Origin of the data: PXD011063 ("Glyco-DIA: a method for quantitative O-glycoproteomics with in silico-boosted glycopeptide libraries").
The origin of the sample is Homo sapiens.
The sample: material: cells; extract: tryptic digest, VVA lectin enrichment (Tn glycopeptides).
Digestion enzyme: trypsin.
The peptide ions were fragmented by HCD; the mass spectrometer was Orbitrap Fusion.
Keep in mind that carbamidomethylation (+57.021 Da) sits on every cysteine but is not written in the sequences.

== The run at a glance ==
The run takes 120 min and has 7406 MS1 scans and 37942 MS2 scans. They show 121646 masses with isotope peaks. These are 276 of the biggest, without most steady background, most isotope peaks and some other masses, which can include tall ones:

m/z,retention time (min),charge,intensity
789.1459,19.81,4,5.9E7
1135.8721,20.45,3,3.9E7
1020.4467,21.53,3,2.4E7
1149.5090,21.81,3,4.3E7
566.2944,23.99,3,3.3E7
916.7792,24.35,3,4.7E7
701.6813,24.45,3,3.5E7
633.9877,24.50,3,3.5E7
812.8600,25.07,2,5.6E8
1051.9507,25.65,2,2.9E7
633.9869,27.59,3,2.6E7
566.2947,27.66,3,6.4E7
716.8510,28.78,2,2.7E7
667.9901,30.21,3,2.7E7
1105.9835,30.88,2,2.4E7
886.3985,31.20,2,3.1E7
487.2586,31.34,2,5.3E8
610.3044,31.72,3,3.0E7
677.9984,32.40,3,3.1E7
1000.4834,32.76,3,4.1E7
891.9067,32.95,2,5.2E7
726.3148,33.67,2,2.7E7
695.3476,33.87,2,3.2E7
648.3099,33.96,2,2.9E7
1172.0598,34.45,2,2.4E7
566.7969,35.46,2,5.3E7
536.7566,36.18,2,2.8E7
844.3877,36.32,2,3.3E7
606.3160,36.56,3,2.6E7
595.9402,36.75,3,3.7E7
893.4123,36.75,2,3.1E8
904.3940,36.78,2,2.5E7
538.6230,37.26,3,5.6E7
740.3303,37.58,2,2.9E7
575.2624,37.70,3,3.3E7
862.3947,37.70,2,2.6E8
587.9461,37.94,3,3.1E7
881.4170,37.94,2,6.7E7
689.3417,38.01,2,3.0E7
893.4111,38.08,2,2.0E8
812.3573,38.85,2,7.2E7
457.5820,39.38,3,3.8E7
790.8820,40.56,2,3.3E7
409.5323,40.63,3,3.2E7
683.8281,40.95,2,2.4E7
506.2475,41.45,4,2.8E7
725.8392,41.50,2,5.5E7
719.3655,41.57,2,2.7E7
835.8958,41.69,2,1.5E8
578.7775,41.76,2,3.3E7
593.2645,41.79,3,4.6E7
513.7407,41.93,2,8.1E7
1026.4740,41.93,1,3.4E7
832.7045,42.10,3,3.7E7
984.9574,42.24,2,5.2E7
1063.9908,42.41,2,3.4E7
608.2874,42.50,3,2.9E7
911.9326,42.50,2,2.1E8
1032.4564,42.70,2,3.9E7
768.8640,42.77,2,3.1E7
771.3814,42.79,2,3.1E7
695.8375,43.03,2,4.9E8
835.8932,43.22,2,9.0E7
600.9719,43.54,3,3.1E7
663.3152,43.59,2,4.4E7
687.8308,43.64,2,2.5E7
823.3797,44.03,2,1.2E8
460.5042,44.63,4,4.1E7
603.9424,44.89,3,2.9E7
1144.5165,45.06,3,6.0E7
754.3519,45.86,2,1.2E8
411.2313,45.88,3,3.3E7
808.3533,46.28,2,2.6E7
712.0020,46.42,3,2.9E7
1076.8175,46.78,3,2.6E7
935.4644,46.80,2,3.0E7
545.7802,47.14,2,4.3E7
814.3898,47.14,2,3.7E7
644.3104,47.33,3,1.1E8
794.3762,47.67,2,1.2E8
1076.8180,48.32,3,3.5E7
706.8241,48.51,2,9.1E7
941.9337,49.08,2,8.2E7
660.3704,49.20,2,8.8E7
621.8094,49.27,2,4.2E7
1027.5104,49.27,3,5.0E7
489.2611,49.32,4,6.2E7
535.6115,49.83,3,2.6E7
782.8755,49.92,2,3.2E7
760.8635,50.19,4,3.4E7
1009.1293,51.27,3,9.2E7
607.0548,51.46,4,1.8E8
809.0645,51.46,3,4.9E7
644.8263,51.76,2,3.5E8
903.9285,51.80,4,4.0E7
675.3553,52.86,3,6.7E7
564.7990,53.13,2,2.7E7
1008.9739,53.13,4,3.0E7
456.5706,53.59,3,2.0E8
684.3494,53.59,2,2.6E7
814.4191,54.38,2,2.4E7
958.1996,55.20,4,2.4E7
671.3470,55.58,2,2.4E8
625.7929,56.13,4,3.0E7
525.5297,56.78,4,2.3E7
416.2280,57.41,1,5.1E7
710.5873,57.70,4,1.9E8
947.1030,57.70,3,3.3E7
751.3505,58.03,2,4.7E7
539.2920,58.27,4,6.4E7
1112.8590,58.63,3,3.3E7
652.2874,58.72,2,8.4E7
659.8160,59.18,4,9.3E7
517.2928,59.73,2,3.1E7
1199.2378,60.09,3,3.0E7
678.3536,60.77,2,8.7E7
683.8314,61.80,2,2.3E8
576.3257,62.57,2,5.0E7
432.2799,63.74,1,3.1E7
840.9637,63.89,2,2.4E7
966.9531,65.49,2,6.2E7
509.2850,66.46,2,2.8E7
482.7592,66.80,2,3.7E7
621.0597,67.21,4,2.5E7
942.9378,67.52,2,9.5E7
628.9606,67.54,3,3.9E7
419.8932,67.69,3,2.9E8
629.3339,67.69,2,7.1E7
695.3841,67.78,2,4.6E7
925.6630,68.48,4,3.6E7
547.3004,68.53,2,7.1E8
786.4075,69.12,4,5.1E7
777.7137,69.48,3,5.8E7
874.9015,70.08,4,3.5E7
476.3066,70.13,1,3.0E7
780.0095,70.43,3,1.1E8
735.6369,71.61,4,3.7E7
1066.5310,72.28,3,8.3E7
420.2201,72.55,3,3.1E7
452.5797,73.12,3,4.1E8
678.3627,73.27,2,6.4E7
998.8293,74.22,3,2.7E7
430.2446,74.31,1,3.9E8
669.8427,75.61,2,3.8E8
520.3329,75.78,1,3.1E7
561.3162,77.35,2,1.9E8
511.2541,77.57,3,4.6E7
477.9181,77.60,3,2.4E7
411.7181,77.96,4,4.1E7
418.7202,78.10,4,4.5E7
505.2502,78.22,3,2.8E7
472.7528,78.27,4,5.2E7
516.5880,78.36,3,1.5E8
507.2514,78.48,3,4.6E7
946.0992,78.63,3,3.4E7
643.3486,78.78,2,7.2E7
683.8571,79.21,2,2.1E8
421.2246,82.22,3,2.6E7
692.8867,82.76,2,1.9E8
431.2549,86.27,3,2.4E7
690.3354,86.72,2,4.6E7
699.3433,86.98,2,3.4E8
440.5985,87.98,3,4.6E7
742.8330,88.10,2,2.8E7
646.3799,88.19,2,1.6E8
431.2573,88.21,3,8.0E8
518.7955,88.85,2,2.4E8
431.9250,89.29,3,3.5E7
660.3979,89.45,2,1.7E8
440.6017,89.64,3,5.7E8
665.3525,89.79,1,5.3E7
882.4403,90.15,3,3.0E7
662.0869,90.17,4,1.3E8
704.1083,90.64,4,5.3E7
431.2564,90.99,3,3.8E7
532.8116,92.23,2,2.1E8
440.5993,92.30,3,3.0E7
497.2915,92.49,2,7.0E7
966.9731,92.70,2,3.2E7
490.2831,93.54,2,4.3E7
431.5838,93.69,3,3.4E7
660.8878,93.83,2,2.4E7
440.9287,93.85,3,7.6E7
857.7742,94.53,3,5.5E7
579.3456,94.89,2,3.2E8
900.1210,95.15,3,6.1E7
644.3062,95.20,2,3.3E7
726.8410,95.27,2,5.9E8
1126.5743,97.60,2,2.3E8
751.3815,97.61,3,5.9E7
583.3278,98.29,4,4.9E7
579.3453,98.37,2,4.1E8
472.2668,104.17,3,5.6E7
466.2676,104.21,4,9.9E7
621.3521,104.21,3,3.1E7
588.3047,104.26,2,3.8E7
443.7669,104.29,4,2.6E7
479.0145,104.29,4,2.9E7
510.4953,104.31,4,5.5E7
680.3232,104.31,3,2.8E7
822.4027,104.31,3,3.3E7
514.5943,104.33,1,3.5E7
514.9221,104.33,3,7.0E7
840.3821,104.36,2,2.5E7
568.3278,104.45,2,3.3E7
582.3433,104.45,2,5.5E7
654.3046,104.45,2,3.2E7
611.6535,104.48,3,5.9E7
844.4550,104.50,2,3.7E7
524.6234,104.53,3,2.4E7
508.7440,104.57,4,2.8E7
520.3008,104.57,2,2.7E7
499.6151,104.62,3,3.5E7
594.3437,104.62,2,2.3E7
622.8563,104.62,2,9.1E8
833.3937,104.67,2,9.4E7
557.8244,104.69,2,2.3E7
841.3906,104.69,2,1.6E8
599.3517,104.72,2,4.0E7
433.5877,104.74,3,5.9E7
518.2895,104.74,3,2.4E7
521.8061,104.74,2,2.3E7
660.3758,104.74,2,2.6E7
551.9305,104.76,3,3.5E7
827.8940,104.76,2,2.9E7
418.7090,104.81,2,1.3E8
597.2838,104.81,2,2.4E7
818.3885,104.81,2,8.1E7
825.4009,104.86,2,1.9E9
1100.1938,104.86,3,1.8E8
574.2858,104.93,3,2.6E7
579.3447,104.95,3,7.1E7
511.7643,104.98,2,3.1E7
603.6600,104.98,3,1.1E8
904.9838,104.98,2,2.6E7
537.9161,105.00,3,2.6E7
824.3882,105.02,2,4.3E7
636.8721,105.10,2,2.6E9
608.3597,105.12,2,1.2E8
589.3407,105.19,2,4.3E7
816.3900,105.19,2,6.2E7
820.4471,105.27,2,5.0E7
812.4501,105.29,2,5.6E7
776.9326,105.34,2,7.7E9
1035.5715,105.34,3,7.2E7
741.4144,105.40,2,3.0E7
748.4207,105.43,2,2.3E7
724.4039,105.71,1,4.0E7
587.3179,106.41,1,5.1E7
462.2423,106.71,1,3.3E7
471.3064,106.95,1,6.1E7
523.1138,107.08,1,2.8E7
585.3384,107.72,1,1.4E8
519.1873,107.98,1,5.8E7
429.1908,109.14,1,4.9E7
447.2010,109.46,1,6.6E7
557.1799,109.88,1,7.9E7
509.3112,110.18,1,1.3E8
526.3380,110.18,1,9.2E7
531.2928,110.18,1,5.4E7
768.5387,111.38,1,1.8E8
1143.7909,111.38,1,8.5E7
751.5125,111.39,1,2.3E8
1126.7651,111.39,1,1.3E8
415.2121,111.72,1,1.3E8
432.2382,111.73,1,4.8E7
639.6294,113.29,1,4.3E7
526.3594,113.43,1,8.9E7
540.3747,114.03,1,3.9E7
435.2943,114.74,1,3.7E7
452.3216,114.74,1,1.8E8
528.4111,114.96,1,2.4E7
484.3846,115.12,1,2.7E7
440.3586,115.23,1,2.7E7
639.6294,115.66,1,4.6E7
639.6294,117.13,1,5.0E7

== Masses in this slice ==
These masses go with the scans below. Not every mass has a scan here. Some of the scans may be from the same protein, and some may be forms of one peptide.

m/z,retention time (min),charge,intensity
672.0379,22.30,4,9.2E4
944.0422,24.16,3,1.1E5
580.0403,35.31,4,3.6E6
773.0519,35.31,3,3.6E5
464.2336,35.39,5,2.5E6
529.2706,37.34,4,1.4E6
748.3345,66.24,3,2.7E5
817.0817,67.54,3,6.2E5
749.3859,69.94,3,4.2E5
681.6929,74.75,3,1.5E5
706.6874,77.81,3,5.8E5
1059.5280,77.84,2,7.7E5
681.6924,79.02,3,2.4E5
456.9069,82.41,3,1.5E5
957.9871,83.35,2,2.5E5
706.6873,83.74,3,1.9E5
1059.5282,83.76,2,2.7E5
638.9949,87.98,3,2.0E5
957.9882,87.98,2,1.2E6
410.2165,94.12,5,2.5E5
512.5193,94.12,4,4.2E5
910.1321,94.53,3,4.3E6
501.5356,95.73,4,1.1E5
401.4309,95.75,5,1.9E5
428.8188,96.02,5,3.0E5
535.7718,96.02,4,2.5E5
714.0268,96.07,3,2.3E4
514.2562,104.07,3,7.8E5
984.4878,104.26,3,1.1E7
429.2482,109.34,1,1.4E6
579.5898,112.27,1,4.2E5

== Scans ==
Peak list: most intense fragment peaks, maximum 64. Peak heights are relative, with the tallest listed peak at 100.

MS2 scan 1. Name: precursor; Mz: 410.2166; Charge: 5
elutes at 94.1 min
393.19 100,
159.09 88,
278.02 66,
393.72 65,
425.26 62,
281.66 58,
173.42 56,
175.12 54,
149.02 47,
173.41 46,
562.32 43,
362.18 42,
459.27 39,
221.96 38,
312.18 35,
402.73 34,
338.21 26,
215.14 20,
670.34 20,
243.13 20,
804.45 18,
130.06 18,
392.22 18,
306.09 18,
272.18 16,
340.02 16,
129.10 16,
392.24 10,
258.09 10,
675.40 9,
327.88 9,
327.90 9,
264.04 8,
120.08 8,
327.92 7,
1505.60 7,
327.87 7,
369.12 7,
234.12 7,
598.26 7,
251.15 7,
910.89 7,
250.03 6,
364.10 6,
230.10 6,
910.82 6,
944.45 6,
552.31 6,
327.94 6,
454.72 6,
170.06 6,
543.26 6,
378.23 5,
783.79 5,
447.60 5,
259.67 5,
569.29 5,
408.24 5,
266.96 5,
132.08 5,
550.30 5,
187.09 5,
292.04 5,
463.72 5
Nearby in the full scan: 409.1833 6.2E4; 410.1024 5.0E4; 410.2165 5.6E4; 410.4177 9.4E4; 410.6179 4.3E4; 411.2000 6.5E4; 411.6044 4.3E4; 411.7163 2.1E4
Candidate: QSIKETPCWIEIHLHR (confidence 99%)
Fragment annotation: 175.12 y1; 312.18 y2; 425.26 y3; 562.32 y4; 281.66 y4++; 675.40 y5; 338.21 y5++; 804.45 y6; 402.73 y6++; 459.27 y7++; 552.31 y8++; 944.45 b8; 408.24 y3-NH3; 393.72 y6-H2O++; 569.29 b5-NH3; 670.34 b6-NH3; 463.72 b8-H2O++; 215.14 int. IE-CO; 230.10 int. PC-CO; 243.13 int. IE; 251.15 int. IH; 258.09 int. PC; 159.09 W immonium

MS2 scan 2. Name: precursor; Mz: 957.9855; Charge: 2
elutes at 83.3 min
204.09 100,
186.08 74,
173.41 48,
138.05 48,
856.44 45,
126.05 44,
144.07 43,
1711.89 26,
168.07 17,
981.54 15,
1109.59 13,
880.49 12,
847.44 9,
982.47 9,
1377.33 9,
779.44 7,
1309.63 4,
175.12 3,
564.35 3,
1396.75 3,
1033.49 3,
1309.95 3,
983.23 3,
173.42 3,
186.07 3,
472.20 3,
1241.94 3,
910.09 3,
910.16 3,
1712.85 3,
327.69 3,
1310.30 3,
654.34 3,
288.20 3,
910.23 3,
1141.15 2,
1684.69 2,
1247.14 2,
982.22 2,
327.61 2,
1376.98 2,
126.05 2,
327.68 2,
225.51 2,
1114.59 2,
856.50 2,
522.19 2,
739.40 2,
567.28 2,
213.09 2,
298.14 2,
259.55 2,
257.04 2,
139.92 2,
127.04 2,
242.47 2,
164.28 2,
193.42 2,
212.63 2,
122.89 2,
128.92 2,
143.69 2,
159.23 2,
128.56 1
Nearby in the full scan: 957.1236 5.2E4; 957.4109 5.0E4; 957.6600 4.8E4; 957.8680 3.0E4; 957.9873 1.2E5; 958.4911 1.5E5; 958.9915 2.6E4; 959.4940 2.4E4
Candidate: ESVSSLQTTSQYLIR plus O-linked sugar of composition HexNAc1 (+203.079 Da), site not determined (confidence 90%)
Fragment annotation: 175.12 y1; 288.20 y2; 564.35 y4; 779.44 y6; 880.49 y7; 981.54 y8; 1109.59 y9; 1396.75 y12; 739.40 y13-H2O++; 298.14 b3-H2O; 472.20 b5-H2O; 138.05 oxonium HexNAc fragment; 144.07 oxonium HexNAc fragment; 168.07 oxonium HexNAc-2H2O; 186.08 oxonium HexNAc-H2O; 204.09 oxonium HexNAc; 856.44 Y0++; 1711.89 Y0

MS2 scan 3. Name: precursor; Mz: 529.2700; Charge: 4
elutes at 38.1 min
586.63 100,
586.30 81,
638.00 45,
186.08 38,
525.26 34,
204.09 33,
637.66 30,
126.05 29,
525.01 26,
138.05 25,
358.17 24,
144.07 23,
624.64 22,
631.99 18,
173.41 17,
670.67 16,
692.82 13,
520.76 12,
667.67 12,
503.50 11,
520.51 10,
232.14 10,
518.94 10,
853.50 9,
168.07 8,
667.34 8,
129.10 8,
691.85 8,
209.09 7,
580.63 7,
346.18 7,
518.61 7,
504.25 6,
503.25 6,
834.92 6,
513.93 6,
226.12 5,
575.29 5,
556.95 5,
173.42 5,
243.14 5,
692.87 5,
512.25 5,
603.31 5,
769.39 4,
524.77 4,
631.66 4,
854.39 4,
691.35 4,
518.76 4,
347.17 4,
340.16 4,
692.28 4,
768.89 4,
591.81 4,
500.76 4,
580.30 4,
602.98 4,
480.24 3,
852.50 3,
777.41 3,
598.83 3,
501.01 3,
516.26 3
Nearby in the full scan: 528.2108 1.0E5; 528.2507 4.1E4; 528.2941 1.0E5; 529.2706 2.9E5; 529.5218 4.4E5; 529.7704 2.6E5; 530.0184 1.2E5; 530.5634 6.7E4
Candidate: unknown

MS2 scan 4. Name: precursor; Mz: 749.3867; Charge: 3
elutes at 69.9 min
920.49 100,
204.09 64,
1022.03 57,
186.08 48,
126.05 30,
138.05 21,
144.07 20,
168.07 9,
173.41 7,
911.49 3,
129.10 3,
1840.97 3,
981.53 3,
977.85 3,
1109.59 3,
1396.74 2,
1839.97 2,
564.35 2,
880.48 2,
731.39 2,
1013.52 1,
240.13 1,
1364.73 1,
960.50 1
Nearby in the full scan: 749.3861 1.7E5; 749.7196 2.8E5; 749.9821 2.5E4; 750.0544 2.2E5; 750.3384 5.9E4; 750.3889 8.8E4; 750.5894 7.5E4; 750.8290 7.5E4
Candidate: no peptide assigned

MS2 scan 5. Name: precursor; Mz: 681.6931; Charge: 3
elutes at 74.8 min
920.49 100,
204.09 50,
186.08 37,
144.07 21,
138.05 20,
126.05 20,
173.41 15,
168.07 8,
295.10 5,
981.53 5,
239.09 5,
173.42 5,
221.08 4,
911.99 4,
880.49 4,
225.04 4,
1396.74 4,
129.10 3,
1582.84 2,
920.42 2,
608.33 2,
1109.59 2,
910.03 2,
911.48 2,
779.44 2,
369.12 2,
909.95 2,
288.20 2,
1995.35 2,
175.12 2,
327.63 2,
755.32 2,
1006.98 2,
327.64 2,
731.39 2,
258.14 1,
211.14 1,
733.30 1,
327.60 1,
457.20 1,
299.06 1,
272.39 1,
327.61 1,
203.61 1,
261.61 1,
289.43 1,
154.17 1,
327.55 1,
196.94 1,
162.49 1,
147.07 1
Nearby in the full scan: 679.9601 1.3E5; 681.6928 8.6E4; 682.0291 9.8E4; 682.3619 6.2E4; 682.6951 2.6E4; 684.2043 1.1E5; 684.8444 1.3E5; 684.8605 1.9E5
Candidate: KESVSSLQTTSQYLIR with O-linked sugar of composition HexNAc1 (+203.079 Da); the site is not settled (confidence 90%)
Fragment annotation: 175.12 y1; 288.20 y2; 779.44 y6; 880.49 y7; 981.53 y8; 1109.59 y9; 1396.74 y12; 1582.84 y14; 258.14 b2; 731.39 b7; 138.05 oxonium HexNAc fragment; 144.07 oxonium HexNAc fragment; 168.07 oxonium HexNAc-2H2O; 186.08 oxonium HexNAc-H2O; 204.09 oxonium HexNAc; 920.49 Y0++

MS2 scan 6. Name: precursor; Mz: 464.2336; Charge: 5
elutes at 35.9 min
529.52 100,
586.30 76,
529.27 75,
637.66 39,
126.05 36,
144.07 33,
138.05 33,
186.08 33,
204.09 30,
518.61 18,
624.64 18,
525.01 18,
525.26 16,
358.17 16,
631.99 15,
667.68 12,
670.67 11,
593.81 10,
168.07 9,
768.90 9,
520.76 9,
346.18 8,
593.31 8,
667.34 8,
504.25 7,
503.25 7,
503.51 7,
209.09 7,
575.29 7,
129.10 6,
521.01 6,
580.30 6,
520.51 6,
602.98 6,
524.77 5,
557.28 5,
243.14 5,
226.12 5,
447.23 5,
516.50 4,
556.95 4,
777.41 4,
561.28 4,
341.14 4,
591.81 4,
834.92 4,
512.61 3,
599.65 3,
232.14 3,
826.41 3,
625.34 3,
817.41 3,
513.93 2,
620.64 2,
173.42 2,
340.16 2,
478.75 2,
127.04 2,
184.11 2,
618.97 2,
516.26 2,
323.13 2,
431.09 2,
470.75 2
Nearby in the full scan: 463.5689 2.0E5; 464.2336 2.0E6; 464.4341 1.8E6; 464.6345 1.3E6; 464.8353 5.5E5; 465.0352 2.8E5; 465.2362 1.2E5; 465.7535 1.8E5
Candidate: NKDPTRRPELEAGTNGR plus O-linked sugar of composition HexNAc2 (+406.159 Da), site not determined (confidence 90%)
Fragment annotation: 232.14 y2; 346.18 y3; 447.23 y4; 504.25 y5; 575.29 y6; 817.41 y8; 777.41 y14++; 518.61 y14+++; 834.92 y15++; 556.95 y15+++; 599.65 y16+++; 243.14 b2; 358.17 b3; 768.90 y14-NH3++; 826.41 y15-NH3++; 226.12 b2-NH3; 340.16 b3-H2O; 341.14 b3-NH3; 138.05 oxonium HexNAc fragment; 144.07 oxonium HexNAc fragment; 168.07 oxonium HexNAc-2H2O; 186.08 oxonium HexNAc-H2O; 204.09 oxonium HexNAc; 529.27 Y1++++; 637.66 Y0+++; 529.52 Y1++++ 13C; 557.28 y15+++ 13C

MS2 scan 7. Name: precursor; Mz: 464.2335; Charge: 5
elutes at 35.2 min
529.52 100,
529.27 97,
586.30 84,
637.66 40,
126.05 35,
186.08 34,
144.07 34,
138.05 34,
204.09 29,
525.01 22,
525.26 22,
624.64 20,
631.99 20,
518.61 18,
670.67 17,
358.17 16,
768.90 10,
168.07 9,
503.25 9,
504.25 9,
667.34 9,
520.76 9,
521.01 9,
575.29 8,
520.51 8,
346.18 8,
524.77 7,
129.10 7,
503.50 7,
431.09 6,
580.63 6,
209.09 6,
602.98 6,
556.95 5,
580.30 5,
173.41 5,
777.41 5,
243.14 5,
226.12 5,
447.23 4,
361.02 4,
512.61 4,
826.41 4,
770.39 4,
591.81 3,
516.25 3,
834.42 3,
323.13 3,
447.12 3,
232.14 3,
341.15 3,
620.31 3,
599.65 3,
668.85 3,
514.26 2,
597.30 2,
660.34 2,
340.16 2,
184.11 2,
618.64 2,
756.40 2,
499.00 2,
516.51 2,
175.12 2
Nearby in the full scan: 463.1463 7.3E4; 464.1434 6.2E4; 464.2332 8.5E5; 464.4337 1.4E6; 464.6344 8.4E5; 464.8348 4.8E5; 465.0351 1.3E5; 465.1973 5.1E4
Candidate: NKDPTRRPELEAGTNGR + O-linked sugar of composition HexNAc2 (+406.159 Da) (site open) (confidence 90%)
Fragment annotation: 175.12 y1; 232.14 y2; 346.18 y3; 447.23 y4; 504.25 y5; 575.29 y6; 777.41 y14++; 518.61 y14+++; 556.95 y15+++; 599.65 y16+++; 243.14 b2; 358.17 b3; 668.85 b11++; 768.90 y14-NH3++; 826.41 y15-NH3++; 226.12 b2-NH3; 340.16 b3-H2O; 341.15 b3-NH3; 660.34 b11-NH3++; 138.05 oxonium HexNAc fragment; 144.07 oxonium HexNAc fragment; 168.07 oxonium HexNAc-2H2O; 186.08 oxonium HexNAc-H2O; 204.09 oxonium HexNAc; 529.27 Y1++++; 637.66 Y0+++; 529.52 Y1++++ 13C

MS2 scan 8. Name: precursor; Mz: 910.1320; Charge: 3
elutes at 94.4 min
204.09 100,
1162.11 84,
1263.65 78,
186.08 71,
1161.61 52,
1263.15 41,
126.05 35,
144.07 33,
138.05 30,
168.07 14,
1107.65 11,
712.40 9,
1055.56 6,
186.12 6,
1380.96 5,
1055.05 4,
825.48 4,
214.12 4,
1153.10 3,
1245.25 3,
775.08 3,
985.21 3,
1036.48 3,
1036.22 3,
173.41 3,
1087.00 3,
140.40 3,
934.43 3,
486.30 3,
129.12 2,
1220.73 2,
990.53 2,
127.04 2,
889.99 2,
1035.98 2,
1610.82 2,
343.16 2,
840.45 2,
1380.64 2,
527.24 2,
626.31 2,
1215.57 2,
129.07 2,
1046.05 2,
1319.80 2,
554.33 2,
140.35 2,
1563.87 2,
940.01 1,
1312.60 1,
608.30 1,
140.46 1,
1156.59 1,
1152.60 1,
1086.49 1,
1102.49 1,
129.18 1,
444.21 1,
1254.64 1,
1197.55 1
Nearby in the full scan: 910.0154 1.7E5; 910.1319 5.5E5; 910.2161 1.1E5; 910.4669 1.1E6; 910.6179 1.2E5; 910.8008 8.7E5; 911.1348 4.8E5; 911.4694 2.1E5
Candidate: NVETTVDEDVLPGKLPETPLR and O-linked sugar of composition HexNAc2 (+406.159 Da), position not fixed by the fragments (confidence 90%)
Fragment annotation: 486.30 y4; 712.40 y6; 825.48 y7; 1107.65 y10; 554.33 y10++; 1220.73 y11; 1319.80 y12; 1563.87 y14; 940.01 y17++; 990.53 y18++; 1055.05 y19++; 214.12 b2; 343.16 b3; 444.21 b4; 1102.49 b10; 1215.57 b11; 1610.82 b15; 1046.05 y19-H2O++; 527.24 b5-H2O; 626.31 b6-H2O; 1197.55 b11-H2O; 186.12 a2; 138.05 oxonium HexNAc fragment; 144.07 oxonium HexNAc fragment; 168.07 oxonium HexNAc-2H2O; 186.08 oxonium HexNAc-H2O; 204.09 oxonium HexNAc; 1161.61 Y0++; 1263.15 Y1++; 1055.56 y19++ 13C; 1162.11 Y0++ 13C; 1263.65 Y1++ 13C

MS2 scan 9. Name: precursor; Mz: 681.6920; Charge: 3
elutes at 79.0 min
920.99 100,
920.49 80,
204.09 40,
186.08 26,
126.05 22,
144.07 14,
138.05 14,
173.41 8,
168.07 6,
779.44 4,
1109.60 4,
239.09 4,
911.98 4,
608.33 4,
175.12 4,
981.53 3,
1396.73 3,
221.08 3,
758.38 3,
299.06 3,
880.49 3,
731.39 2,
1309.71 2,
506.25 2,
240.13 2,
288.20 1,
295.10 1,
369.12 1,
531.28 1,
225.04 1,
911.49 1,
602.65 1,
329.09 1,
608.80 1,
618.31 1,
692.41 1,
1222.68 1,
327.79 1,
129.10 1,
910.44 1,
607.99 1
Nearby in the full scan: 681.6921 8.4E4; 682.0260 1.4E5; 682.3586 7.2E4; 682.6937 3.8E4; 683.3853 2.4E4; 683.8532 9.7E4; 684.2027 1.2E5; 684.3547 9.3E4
Candidate: KESVSSLQTTSQYLIR and O-linked sugar of composition HexNAc1 (+203.079 Da), position not fixed by the fragments (confidence 90%)
Fragment annotation: 175.12 y1; 288.20 y2; 692.41 y5; 779.44 y6; 880.49 y7; 981.53 y8; 1109.60 y9; 1222.68 y10; 1309.71 y11; 1396.73 y12; 531.28 b5; 618.31 b6; 731.39 b7; 240.13 b2-H2O; 138.05 oxonium HexNAc fragment; 144.07 oxonium HexNAc fragment; 168.07 oxonium HexNAc-2H2O; 186.08 oxonium HexNAc-H2O; 204.09 oxonium HexNAc; 920.49 Y0++; 920.99 Y0++ 13C

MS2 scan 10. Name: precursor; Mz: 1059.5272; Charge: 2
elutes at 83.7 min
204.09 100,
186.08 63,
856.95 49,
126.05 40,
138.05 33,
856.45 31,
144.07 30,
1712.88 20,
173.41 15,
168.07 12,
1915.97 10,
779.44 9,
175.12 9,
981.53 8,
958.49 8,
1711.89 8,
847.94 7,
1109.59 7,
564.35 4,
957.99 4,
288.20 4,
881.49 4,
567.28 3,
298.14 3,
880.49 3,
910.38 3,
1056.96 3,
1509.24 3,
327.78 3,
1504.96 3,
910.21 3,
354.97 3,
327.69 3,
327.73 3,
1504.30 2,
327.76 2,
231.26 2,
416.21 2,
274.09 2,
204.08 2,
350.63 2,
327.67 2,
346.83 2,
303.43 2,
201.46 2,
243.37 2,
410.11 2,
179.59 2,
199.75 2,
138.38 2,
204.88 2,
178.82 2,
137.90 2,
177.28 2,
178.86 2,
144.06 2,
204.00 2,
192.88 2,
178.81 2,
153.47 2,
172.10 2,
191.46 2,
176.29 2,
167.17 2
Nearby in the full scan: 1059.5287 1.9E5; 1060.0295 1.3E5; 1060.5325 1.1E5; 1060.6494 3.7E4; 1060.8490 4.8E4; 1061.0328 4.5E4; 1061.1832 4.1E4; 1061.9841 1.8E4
Candidate: ESVSSLQTTSQYLIR with O-linked sugar of composition HexNAc2 (+406.159 Da); the site is not settled (confidence 90%)
Fragment annotation: 175.12 y1; 288.20 y2; 564.35 y4; 779.44 y6; 880.49 y7; 981.53 y8; 1109.59 y9; 298.14 b3-H2O; 138.05 oxonium HexNAc fragment; 144.07 oxonium HexNAc fragment; 168.07 oxonium HexNAc-2H2O; 186.08 oxonium HexNAc-H2O; 204.09 oxonium HexNAc; 856.45 Y0++; 957.99 Y1++; 1711.89 Y0; 856.95 Y0++ 13C; 958.49 Y1++ 13C

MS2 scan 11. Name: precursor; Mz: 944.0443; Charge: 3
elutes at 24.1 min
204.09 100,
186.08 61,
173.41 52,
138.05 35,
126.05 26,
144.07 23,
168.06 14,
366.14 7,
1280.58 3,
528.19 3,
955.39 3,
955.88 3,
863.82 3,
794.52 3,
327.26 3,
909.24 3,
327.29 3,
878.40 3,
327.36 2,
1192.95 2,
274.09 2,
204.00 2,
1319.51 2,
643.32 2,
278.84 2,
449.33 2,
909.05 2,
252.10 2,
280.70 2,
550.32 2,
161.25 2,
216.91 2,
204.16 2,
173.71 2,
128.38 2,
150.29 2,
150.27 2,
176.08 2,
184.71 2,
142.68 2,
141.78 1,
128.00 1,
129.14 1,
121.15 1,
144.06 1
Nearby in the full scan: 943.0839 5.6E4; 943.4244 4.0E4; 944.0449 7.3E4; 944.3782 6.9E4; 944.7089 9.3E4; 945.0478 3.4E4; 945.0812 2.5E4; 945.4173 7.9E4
Candidate: no confident match

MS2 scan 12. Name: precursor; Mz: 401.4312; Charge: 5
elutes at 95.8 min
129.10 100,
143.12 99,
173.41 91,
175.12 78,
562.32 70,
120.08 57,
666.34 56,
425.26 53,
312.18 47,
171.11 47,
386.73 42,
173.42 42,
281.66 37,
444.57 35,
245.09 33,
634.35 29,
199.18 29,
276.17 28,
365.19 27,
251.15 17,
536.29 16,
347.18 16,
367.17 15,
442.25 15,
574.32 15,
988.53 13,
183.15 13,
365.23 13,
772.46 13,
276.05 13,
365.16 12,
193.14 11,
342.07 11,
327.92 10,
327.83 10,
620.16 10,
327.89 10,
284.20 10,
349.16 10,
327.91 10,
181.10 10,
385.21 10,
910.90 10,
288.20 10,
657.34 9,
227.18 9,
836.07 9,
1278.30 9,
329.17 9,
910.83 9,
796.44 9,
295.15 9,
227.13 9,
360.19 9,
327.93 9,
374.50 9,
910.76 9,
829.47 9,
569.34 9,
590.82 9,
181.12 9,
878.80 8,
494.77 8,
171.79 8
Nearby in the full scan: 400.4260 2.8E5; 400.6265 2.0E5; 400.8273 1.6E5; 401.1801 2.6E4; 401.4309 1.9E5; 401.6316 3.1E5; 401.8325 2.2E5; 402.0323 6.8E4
Candidate: AVILFKPM(+15.99)VSEPIHIHR (confidence 99%)
Fragment annotation: 175.12 y1; 312.18 y2; 425.26 y3; 562.32 y4; 281.66 y4++; 772.46 y6; 386.73 y6++; 988.53 y8; 494.77 y8++; 666.34 y11++; 444.57 y11+++; 536.29 y13+++; 171.11 b2; 284.20 b3; 295.15 y2-NH3; 442.25 y7-H2O++; 634.35 y11-CH4SO++; 657.34 y11-H2O++; 143.12 a2; 199.18 int. IL-CO; 227.18 int. IL; 245.09 int. PM(+15.99); 251.15 int. IH; 276.17 int. FK; 120.08 F immonium

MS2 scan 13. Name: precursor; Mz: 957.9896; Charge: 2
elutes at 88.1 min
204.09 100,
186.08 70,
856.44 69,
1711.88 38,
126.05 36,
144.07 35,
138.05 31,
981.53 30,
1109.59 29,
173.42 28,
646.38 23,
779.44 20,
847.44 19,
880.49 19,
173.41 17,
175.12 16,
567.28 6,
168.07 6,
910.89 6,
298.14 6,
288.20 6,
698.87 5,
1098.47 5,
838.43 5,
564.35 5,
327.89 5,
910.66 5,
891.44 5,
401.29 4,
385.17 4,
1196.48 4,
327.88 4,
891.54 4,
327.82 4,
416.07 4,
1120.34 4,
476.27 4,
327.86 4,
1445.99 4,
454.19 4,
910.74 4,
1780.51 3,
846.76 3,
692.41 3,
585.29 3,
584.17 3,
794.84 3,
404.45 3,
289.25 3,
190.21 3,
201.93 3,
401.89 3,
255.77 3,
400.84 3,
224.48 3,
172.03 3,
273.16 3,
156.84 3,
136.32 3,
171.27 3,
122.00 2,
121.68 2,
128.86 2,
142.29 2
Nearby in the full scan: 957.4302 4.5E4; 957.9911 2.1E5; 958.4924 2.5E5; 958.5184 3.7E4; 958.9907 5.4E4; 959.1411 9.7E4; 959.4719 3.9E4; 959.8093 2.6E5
Candidate: ESVSSLQTTSQYLIR and O-linked sugar of composition HexNAc1 (+203.079 Da), position not fixed by the fragments (confidence 90%)
Fragment annotation: 175.12 y1; 288.20 y2; 401.29 y3; 564.35 y4; 692.41 y5; 779.44 y6; 880.49 y7; 981.53 y8; 1109.59 y9; 698.87 y12++; 298.14 b3-H2O; 385.17 b4-H2O; 585.29 b6-H2O; 138.05 oxonium HexNAc fragment; 144.07 oxonium HexNAc fragment; 168.07 oxonium HexNAc-2H2O; 186.08 oxonium HexNAc-H2O; 204.09 oxonium HexNAc; 856.44 Y0++; 1711.88 Y0

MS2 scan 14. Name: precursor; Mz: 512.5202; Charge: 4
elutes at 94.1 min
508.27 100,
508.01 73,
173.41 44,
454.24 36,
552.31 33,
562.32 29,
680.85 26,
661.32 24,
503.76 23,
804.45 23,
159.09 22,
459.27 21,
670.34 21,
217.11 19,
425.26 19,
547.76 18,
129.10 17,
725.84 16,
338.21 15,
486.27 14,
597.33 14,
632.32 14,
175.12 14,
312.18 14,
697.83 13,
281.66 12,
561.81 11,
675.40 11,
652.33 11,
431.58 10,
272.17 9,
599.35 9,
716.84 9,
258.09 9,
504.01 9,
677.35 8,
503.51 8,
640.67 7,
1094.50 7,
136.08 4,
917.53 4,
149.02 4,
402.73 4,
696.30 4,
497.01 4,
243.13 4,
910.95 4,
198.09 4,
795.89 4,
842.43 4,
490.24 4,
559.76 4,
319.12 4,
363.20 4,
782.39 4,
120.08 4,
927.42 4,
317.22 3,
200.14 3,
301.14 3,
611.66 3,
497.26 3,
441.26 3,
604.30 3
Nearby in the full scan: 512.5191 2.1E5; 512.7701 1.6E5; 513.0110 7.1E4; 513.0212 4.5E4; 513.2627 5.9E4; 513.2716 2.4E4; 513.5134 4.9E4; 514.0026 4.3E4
Same neutral mass as scan 1, at another charge and at about the same time. Shared peaks include that scan's y4, y4++, y5, y5++, y6, y6++, y7++ and y8++.
Candidate: QSIKETPCWIEIHLHR (confidence 99%)
Fragment annotation: 175.12 y1; 312.18 y2; 425.26 y3; 562.32 y4; 281.66 y4++; 675.40 y5; 338.21 y5++; 804.45 y6; 402.73 y6++; 917.53 y7; 459.27 y7++; 552.31 y8++; 632.32 y9++; 680.85 y10++; 454.24 y10+++; 795.89 y12++; 198.09 b2-H2O; 670.34 b6-NH3; 927.42 b8-NH3; 508.01 precursor-H2O++++; 508.27 precursor-NH3++++; 243.13 int. IE; 258.09 int. PC; 159.09 W immonium

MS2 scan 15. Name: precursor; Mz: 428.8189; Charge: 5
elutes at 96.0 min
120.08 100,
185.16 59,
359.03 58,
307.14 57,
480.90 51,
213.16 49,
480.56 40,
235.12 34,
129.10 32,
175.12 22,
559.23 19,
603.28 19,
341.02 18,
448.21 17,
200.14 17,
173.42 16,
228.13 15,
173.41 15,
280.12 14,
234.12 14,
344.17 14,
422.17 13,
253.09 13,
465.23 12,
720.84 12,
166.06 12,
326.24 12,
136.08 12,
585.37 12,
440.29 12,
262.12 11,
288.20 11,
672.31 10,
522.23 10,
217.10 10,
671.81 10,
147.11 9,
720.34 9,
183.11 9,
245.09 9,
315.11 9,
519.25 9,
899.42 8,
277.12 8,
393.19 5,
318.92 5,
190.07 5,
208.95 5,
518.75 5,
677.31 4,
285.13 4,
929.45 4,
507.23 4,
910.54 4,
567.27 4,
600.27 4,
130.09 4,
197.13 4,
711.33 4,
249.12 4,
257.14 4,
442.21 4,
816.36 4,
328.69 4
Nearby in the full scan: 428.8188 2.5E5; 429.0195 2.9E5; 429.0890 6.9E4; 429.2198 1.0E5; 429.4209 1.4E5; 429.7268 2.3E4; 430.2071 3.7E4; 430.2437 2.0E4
Candidate: IVLNFNPHFEIEKHDCK (confidence 99%)
Fragment annotation: 147.11 y1; 307.14 y2; 422.17 y3; 559.23 y4; 280.12 y4++; 344.17 y5++; 816.36 y6; 929.45 y7; 465.23 y7++; 603.28 y9++; 671.81 y10++; 448.21 y10+++; 720.34 y11++; 480.56 y11+++; 213.16 b2; 326.24 b3; 440.29 b4; 129.10 y1-H2O; 130.09 y1-NH3; 711.33 y11-H2O++; 185.16 a2; 200.14 int. LN-CO; 228.13 int. LN; 234.12 int. NF-CO; 235.12 int. PH; 249.12 int. FE-CO; 253.09 int. HD; 257.14 int. HF-CO; 262.12 int. NF; 277.12 int. FE; 285.13 int. HF; 519.25 int. FEIE; 120.08 F immonium; 480.90 y11+++ 13C; 672.31 y10++ 13C; 720.84 y11++ 13C

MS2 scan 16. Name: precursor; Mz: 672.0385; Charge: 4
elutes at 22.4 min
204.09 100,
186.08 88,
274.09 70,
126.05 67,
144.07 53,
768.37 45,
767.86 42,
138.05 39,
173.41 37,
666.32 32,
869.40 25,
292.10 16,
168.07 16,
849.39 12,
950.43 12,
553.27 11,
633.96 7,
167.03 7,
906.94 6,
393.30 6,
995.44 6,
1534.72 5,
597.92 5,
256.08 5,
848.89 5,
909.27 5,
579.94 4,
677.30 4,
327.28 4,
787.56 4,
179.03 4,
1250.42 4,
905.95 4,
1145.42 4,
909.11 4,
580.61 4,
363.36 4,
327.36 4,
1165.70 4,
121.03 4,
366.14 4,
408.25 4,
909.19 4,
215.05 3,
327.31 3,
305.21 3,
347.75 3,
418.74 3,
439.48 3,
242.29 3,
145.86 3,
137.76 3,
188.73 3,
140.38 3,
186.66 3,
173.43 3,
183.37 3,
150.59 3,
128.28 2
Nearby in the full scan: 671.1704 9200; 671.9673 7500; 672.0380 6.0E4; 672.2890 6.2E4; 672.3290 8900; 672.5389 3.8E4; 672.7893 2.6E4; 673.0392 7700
Candidate: unknown

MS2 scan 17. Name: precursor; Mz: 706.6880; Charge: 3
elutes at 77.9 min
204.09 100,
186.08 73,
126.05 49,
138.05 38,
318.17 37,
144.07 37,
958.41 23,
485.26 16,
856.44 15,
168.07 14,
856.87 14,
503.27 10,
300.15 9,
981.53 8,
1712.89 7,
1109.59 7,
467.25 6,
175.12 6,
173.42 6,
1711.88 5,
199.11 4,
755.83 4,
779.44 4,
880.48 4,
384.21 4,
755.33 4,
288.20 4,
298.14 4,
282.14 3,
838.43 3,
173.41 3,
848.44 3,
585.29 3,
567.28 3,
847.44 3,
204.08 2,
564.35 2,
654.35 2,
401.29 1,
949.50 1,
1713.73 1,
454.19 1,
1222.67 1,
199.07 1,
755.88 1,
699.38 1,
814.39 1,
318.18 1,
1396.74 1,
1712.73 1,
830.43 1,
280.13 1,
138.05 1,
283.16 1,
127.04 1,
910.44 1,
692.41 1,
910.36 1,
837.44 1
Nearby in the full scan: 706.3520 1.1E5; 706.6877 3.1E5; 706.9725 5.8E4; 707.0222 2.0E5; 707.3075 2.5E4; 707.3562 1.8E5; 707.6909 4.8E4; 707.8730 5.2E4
Candidate: ESVSSLQTTSQYLIR + O-linked sugar of composition HexNAc2 (+406.159 Da) (site open) (confidence 90%)
Fragment annotation: 175.12 y1; 288.20 y2; 401.29 y3; 564.35 y4; 692.41 y5; 779.44 y6; 880.48 y7; 981.53 y8; 1109.59 y9; 1222.67 y10; 1396.74 y12; 199.07 b2-H2O; 298.14 b3-H2O; 585.29 b6-H2O; 814.39 b8-H2O; 138.05 oxonium HexNAc fragment; 144.07 oxonium HexNAc fragment; 168.07 oxonium HexNAc-2H2O; 186.08 oxonium HexNAc-H2O; 204.09 oxonium HexNAc; 856.44 Y0++; 1711.88 Y0; 1712.89 Y0 13C

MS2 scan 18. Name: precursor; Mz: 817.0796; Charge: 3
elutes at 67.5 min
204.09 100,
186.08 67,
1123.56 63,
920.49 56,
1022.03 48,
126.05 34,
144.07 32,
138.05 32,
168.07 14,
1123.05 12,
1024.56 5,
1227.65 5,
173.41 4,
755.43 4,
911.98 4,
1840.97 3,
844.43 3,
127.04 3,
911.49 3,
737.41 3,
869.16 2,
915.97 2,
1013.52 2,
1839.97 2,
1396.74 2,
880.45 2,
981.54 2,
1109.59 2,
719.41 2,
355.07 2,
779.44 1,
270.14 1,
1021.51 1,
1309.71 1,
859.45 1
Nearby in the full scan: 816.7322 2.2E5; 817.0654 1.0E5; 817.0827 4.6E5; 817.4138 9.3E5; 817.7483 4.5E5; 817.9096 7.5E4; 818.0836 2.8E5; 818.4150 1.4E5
Candidate: unassigned

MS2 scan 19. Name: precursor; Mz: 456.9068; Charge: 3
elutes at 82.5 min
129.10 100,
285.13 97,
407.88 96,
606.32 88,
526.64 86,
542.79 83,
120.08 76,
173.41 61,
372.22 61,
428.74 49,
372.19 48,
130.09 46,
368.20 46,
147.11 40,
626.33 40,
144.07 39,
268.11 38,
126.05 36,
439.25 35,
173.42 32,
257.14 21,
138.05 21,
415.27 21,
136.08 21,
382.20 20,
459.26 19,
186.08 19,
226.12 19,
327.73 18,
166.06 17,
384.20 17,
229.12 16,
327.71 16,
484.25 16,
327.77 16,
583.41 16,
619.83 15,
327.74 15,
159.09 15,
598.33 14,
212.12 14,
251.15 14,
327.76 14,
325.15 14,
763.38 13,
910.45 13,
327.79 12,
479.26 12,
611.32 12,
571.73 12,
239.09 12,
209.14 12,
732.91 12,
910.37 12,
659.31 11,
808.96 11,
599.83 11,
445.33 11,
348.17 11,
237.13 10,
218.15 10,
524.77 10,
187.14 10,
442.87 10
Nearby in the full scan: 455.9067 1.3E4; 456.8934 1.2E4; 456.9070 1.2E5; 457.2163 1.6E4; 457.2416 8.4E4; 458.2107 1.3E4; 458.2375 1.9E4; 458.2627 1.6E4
Candidate: FHVELHFSPGAK (confidence 99%)
Fragment annotation: 147.11 y1; 218.15 y2; 372.22 y4; 459.26 y5; 606.32 y6; 372.19 y7++; 428.74 y8++; 542.79 y10++; 611.32 y11++; 407.88 y11+++; 285.13 b2; 384.20 b3; 626.33 b5; 763.38 b6; 382.20 b6++; 910.45 b7; 129.10 y1-H2O; 130.09 y1-NH3; 484.25 y9-H2O++; 257.14 a2; 598.33 a5; 209.14 int. HV-CO; 226.12 int. PGA; 229.12 int. VE; 237.13 int. HV; 251.15 int. LH; 479.26 int. HVEL; 120.08 F immonium

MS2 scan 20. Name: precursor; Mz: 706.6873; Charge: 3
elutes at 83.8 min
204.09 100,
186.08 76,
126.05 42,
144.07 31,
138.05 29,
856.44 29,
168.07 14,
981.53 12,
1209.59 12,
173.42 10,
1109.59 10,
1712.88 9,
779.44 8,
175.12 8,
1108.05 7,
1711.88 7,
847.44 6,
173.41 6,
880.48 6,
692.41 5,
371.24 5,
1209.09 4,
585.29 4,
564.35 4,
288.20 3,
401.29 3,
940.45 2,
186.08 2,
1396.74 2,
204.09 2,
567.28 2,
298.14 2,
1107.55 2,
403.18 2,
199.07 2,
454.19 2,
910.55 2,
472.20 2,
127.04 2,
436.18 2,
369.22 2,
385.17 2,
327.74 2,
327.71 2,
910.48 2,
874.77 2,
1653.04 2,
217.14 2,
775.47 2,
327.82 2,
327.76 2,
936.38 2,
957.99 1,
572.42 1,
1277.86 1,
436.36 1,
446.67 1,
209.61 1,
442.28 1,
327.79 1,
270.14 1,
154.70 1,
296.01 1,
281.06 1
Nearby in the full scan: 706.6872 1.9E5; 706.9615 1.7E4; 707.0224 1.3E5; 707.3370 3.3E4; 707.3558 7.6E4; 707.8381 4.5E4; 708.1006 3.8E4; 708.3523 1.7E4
Candidate: ESVSSLQTTSQYLIR with O-linked sugar of composition HexNAc2 (+406.159 Da) (unlocalised) (confidence 90%)
Fragment annotation: 175.12 y1; 288.20 y2; 401.29 y3; 564.35 y4; 692.41 y5; 779.44 y6; 880.48 y7; 981.53 y8; 1109.59 y9; 1396.74 y12; 403.18 b4; 199.07 b2-H2O; 298.14 b3-H2O; 385.17 b4-H2O; 472.20 b5-H2O; 585.29 b6-H2O; 138.05 oxonium HexNAc fragment; 144.07 oxonium HexNAc fragment; 168.07 oxonium HexNAc-2H2O; 186.08 oxonium HexNAc-H2O; 204.09 oxonium HexNAc; 856.44 Y0++; 957.99 Y1++; 1711.88 Y0; 1712.88 Y0 13C

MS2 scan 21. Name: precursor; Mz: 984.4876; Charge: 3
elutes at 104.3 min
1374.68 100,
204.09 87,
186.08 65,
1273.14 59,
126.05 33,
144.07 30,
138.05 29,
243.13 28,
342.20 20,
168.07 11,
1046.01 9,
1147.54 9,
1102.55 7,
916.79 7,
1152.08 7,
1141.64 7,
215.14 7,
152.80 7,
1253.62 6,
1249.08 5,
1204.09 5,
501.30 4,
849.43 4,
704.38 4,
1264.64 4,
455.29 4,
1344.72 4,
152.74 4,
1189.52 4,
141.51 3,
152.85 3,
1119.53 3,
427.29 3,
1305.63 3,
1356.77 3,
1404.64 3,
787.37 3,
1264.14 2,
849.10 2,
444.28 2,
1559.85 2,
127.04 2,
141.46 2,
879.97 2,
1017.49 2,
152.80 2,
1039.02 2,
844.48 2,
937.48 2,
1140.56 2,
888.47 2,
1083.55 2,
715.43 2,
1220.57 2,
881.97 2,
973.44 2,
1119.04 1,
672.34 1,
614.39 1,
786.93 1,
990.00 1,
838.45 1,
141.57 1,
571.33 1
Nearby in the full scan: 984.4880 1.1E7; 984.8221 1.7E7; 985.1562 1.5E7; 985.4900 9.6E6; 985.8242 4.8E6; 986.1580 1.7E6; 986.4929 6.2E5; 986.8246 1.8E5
Candidate: LEVLGCDWTDSKPTVETLGPTVK, carrying O-linked sugar of composition HexNAc2 (+406.159 Da) at an undetermined site (confidence 90%)
Fragment annotation: 444.28 y4; 501.30 y5; 614.39 y6; 715.43 y7; 844.48 y8; 1141.64 y11; 571.33 y11++; 1356.77 y13; 786.93 y15++; 879.97 y16++; 937.48 y17++; 1017.49 y18++; 1046.01 y19++; 1102.55 y20++; 1152.08 y21++; 243.13 b2; 342.20 b3; 455.29 b4; 672.34 b6; 787.37 b7; 973.44 b8; 1189.52 b10; 1404.64 b12; 215.14 a2; 427.29 a4; 138.05 oxonium HexNAc fragment; 144.07 oxonium HexNAc fragment; 168.07 oxonium HexNAc-2H2O; 186.08 oxonium HexNAc-H2O; 204.09 oxonium HexNAc; 849.10 Y0+++; 916.79 Y1+++; 1273.14 Y0++; 1374.68 Y1++; 849.43 Y0+++ 13C

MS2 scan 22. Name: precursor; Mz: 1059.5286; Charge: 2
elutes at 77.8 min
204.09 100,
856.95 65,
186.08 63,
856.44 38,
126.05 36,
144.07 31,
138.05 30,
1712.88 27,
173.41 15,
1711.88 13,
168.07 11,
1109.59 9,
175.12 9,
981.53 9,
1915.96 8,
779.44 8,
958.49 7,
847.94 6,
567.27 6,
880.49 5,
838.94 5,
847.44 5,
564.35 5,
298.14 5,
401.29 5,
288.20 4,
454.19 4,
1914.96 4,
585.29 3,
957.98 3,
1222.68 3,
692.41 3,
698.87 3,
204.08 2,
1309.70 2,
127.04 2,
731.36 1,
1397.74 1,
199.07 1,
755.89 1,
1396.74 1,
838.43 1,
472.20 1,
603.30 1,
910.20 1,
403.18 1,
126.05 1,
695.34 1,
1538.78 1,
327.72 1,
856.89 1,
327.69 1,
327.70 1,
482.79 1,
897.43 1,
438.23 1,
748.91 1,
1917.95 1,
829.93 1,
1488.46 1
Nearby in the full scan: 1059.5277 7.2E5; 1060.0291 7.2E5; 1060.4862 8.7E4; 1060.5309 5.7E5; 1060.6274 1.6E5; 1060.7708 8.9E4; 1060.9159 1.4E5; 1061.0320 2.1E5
Candidate: ESVSSLQTTSQYLIR with O-linked sugar of composition HexNAc2 (+406.159 Da); the site is not settled (confidence 90%)
Fragment annotation: 175.12 y1; 288.20 y2; 401.29 y3; 564.35 y4; 692.41 y5; 779.44 y6; 880.49 y7; 981.53 y8; 1109.59 y9; 1222.68 y10; 1309.70 y11; 1396.74 y12; 698.87 y12++; 403.18 b4; 603.30 b6; 731.36 b7; 199.07 b2-H2O; 298.14 b3-H2O; 472.20 b5-H2O; 585.29 b6-H2O; 138.05 oxonium HexNAc fragment; 144.07 oxonium HexNAc fragment; 168.07 oxonium HexNAc-2H2O; 186.08 oxonium HexNAc-H2O; 204.09 oxonium HexNAc; 856.44 Y0++; 957.98 Y1++; 1711.88 Y0; 1914.96 Y1; 856.95 Y0++ 13C; 958.49 Y1++ 13C; 1397.74 y12 13C; 1712.88 Y0 13C

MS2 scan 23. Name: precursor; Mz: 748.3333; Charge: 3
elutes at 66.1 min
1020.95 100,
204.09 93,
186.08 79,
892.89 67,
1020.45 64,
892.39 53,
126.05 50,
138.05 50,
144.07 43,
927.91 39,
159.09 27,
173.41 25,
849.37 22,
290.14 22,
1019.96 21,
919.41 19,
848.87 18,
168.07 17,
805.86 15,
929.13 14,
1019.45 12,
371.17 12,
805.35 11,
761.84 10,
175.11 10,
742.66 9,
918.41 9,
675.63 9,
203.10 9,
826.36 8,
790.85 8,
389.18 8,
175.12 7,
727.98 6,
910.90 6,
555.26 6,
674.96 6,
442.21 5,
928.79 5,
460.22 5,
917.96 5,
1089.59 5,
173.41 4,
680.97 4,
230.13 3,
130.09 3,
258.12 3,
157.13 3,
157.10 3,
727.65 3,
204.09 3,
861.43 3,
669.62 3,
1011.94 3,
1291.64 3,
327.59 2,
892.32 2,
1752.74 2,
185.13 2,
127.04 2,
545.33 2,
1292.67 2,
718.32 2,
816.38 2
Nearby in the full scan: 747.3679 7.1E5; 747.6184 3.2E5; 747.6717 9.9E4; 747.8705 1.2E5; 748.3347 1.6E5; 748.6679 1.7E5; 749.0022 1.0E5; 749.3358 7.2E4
Candidate: no peptide assigned

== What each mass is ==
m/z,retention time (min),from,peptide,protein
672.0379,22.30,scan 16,no label,-
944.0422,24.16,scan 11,no label,-
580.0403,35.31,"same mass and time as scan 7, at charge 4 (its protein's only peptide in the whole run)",NKDPTRRPELEAGTNGR with O-linked sugar of composition HexNAc2 (+406.159 Da) (unlocalised),EFNB2 (rests on one peptide)
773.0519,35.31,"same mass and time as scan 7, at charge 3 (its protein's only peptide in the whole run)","NKDPTRRPELEAGTNGR, carrying O-linked sugar of composition HexNAc2 (+406.159 Da) at an undetermined site",EFNB2 (rests on one peptide)
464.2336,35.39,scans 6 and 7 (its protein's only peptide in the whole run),NKDPTRRPELEAGTNGR with O-linked sugar of composition HexNAc2 (+406.159 Da) (unlocalised),EFNB2 (rests on one peptide)
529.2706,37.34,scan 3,no label,-
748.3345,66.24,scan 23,no label,-
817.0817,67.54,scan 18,no label,-
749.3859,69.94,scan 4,no label,-
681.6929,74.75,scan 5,"KESVSSLQTTSQYLIR and O-linked sugar of composition HexNAc1 (+203.079 Da), position not fixed by the fragments",GINM1
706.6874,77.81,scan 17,"ESVSSLQTTSQYLIR plus O-linked sugar of composition HexNAc2 (+406.159 Da), site not determined",GINM1
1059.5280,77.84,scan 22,"ESVSSLQTTSQYLIR, carrying O-linked sugar of composition HexNAc2 (+406.159 Da) at an undetermined site",GINM1
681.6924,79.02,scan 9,KESVSSLQTTSQYLIR with O-linked sugar of composition HexNAc1 (+203.079 Da); the site is not settled,GINM1
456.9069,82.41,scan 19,FHVELHFSPGAK,PPIP5K2
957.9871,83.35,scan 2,ESVSSLQTTSQYLIR + O-linked sugar of composition HexNAc1 (+203.079 Da) (site open),GINM1
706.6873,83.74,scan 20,ESVSSLQTTSQYLIR + O-linked sugar of composition HexNAc2 (+406.159 Da) (site open),GINM1
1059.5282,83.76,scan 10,"ESVSSLQTTSQYLIR and O-linked sugar of composition HexNAc2 (+406.159 Da), position not fixed by the fragments",GINM1
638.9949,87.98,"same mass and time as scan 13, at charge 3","ESVSSLQTTSQYLIR, carrying O-linked sugar of composition HexNAc1 (+203.079 Da) at an undetermined site",GINM1
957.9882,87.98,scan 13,"ESVSSLQTTSQYLIR plus O-linked sugar of composition HexNAc1 (+203.079 Da), site not determined",GINM1
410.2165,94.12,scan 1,QSIKETPCWIEIHLHR,SMAD4
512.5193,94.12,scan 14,QSIKETPCWIEIHLHR,SMAD4
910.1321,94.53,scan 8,NVETTVDEDVLPGKLPETPLR with O-linked sugar of composition HexNAc2 (+406.159 Da) (unlocalised),GINM1
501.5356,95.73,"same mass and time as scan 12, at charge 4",AVILFKPM(+15.99)VSEPIHIHR,PPIP5K2
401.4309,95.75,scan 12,AVILFKPM(+15.99)VSEPIHIHR,PPIP5K2
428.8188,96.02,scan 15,IVLNFNPHFEIEKHDCK,NRP2
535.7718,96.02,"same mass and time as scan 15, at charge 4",IVLNFNPHFEIEKHDCK,NRP2
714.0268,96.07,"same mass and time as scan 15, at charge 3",IVLNFNPHFEIEKHDCK,NRP2
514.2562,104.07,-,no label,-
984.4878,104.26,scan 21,LEVLGCDWTDSKPTVETLGPTVK + O-linked sugar of composition HexNAc2 (+406.159 Da) (site open),NRP2
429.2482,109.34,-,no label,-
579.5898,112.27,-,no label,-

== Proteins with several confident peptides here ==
- Scans 2, 5, 8, 9, 10, 13, 17, 20 and 22: 3 peptides of Glycoprotein integral membrane protein 1 (GINM1, Q9NU53). These scans cover residues 195-231 of its 330 residues.
- Scans 12 and 19: 2 peptides of Inositol hexakisphosphate and diphosphoinositol-pentakisphosphate kinase 2 (PPIP5K2, O43314). These scans cover residues 887-898 and 944-960 of its 1243 residues.
- Scans 15 and 21: 2 peptides of Neuropilin-2 (NRP2, O60462). These scans cover residues 68-84 and 587-609 of its 931 residues.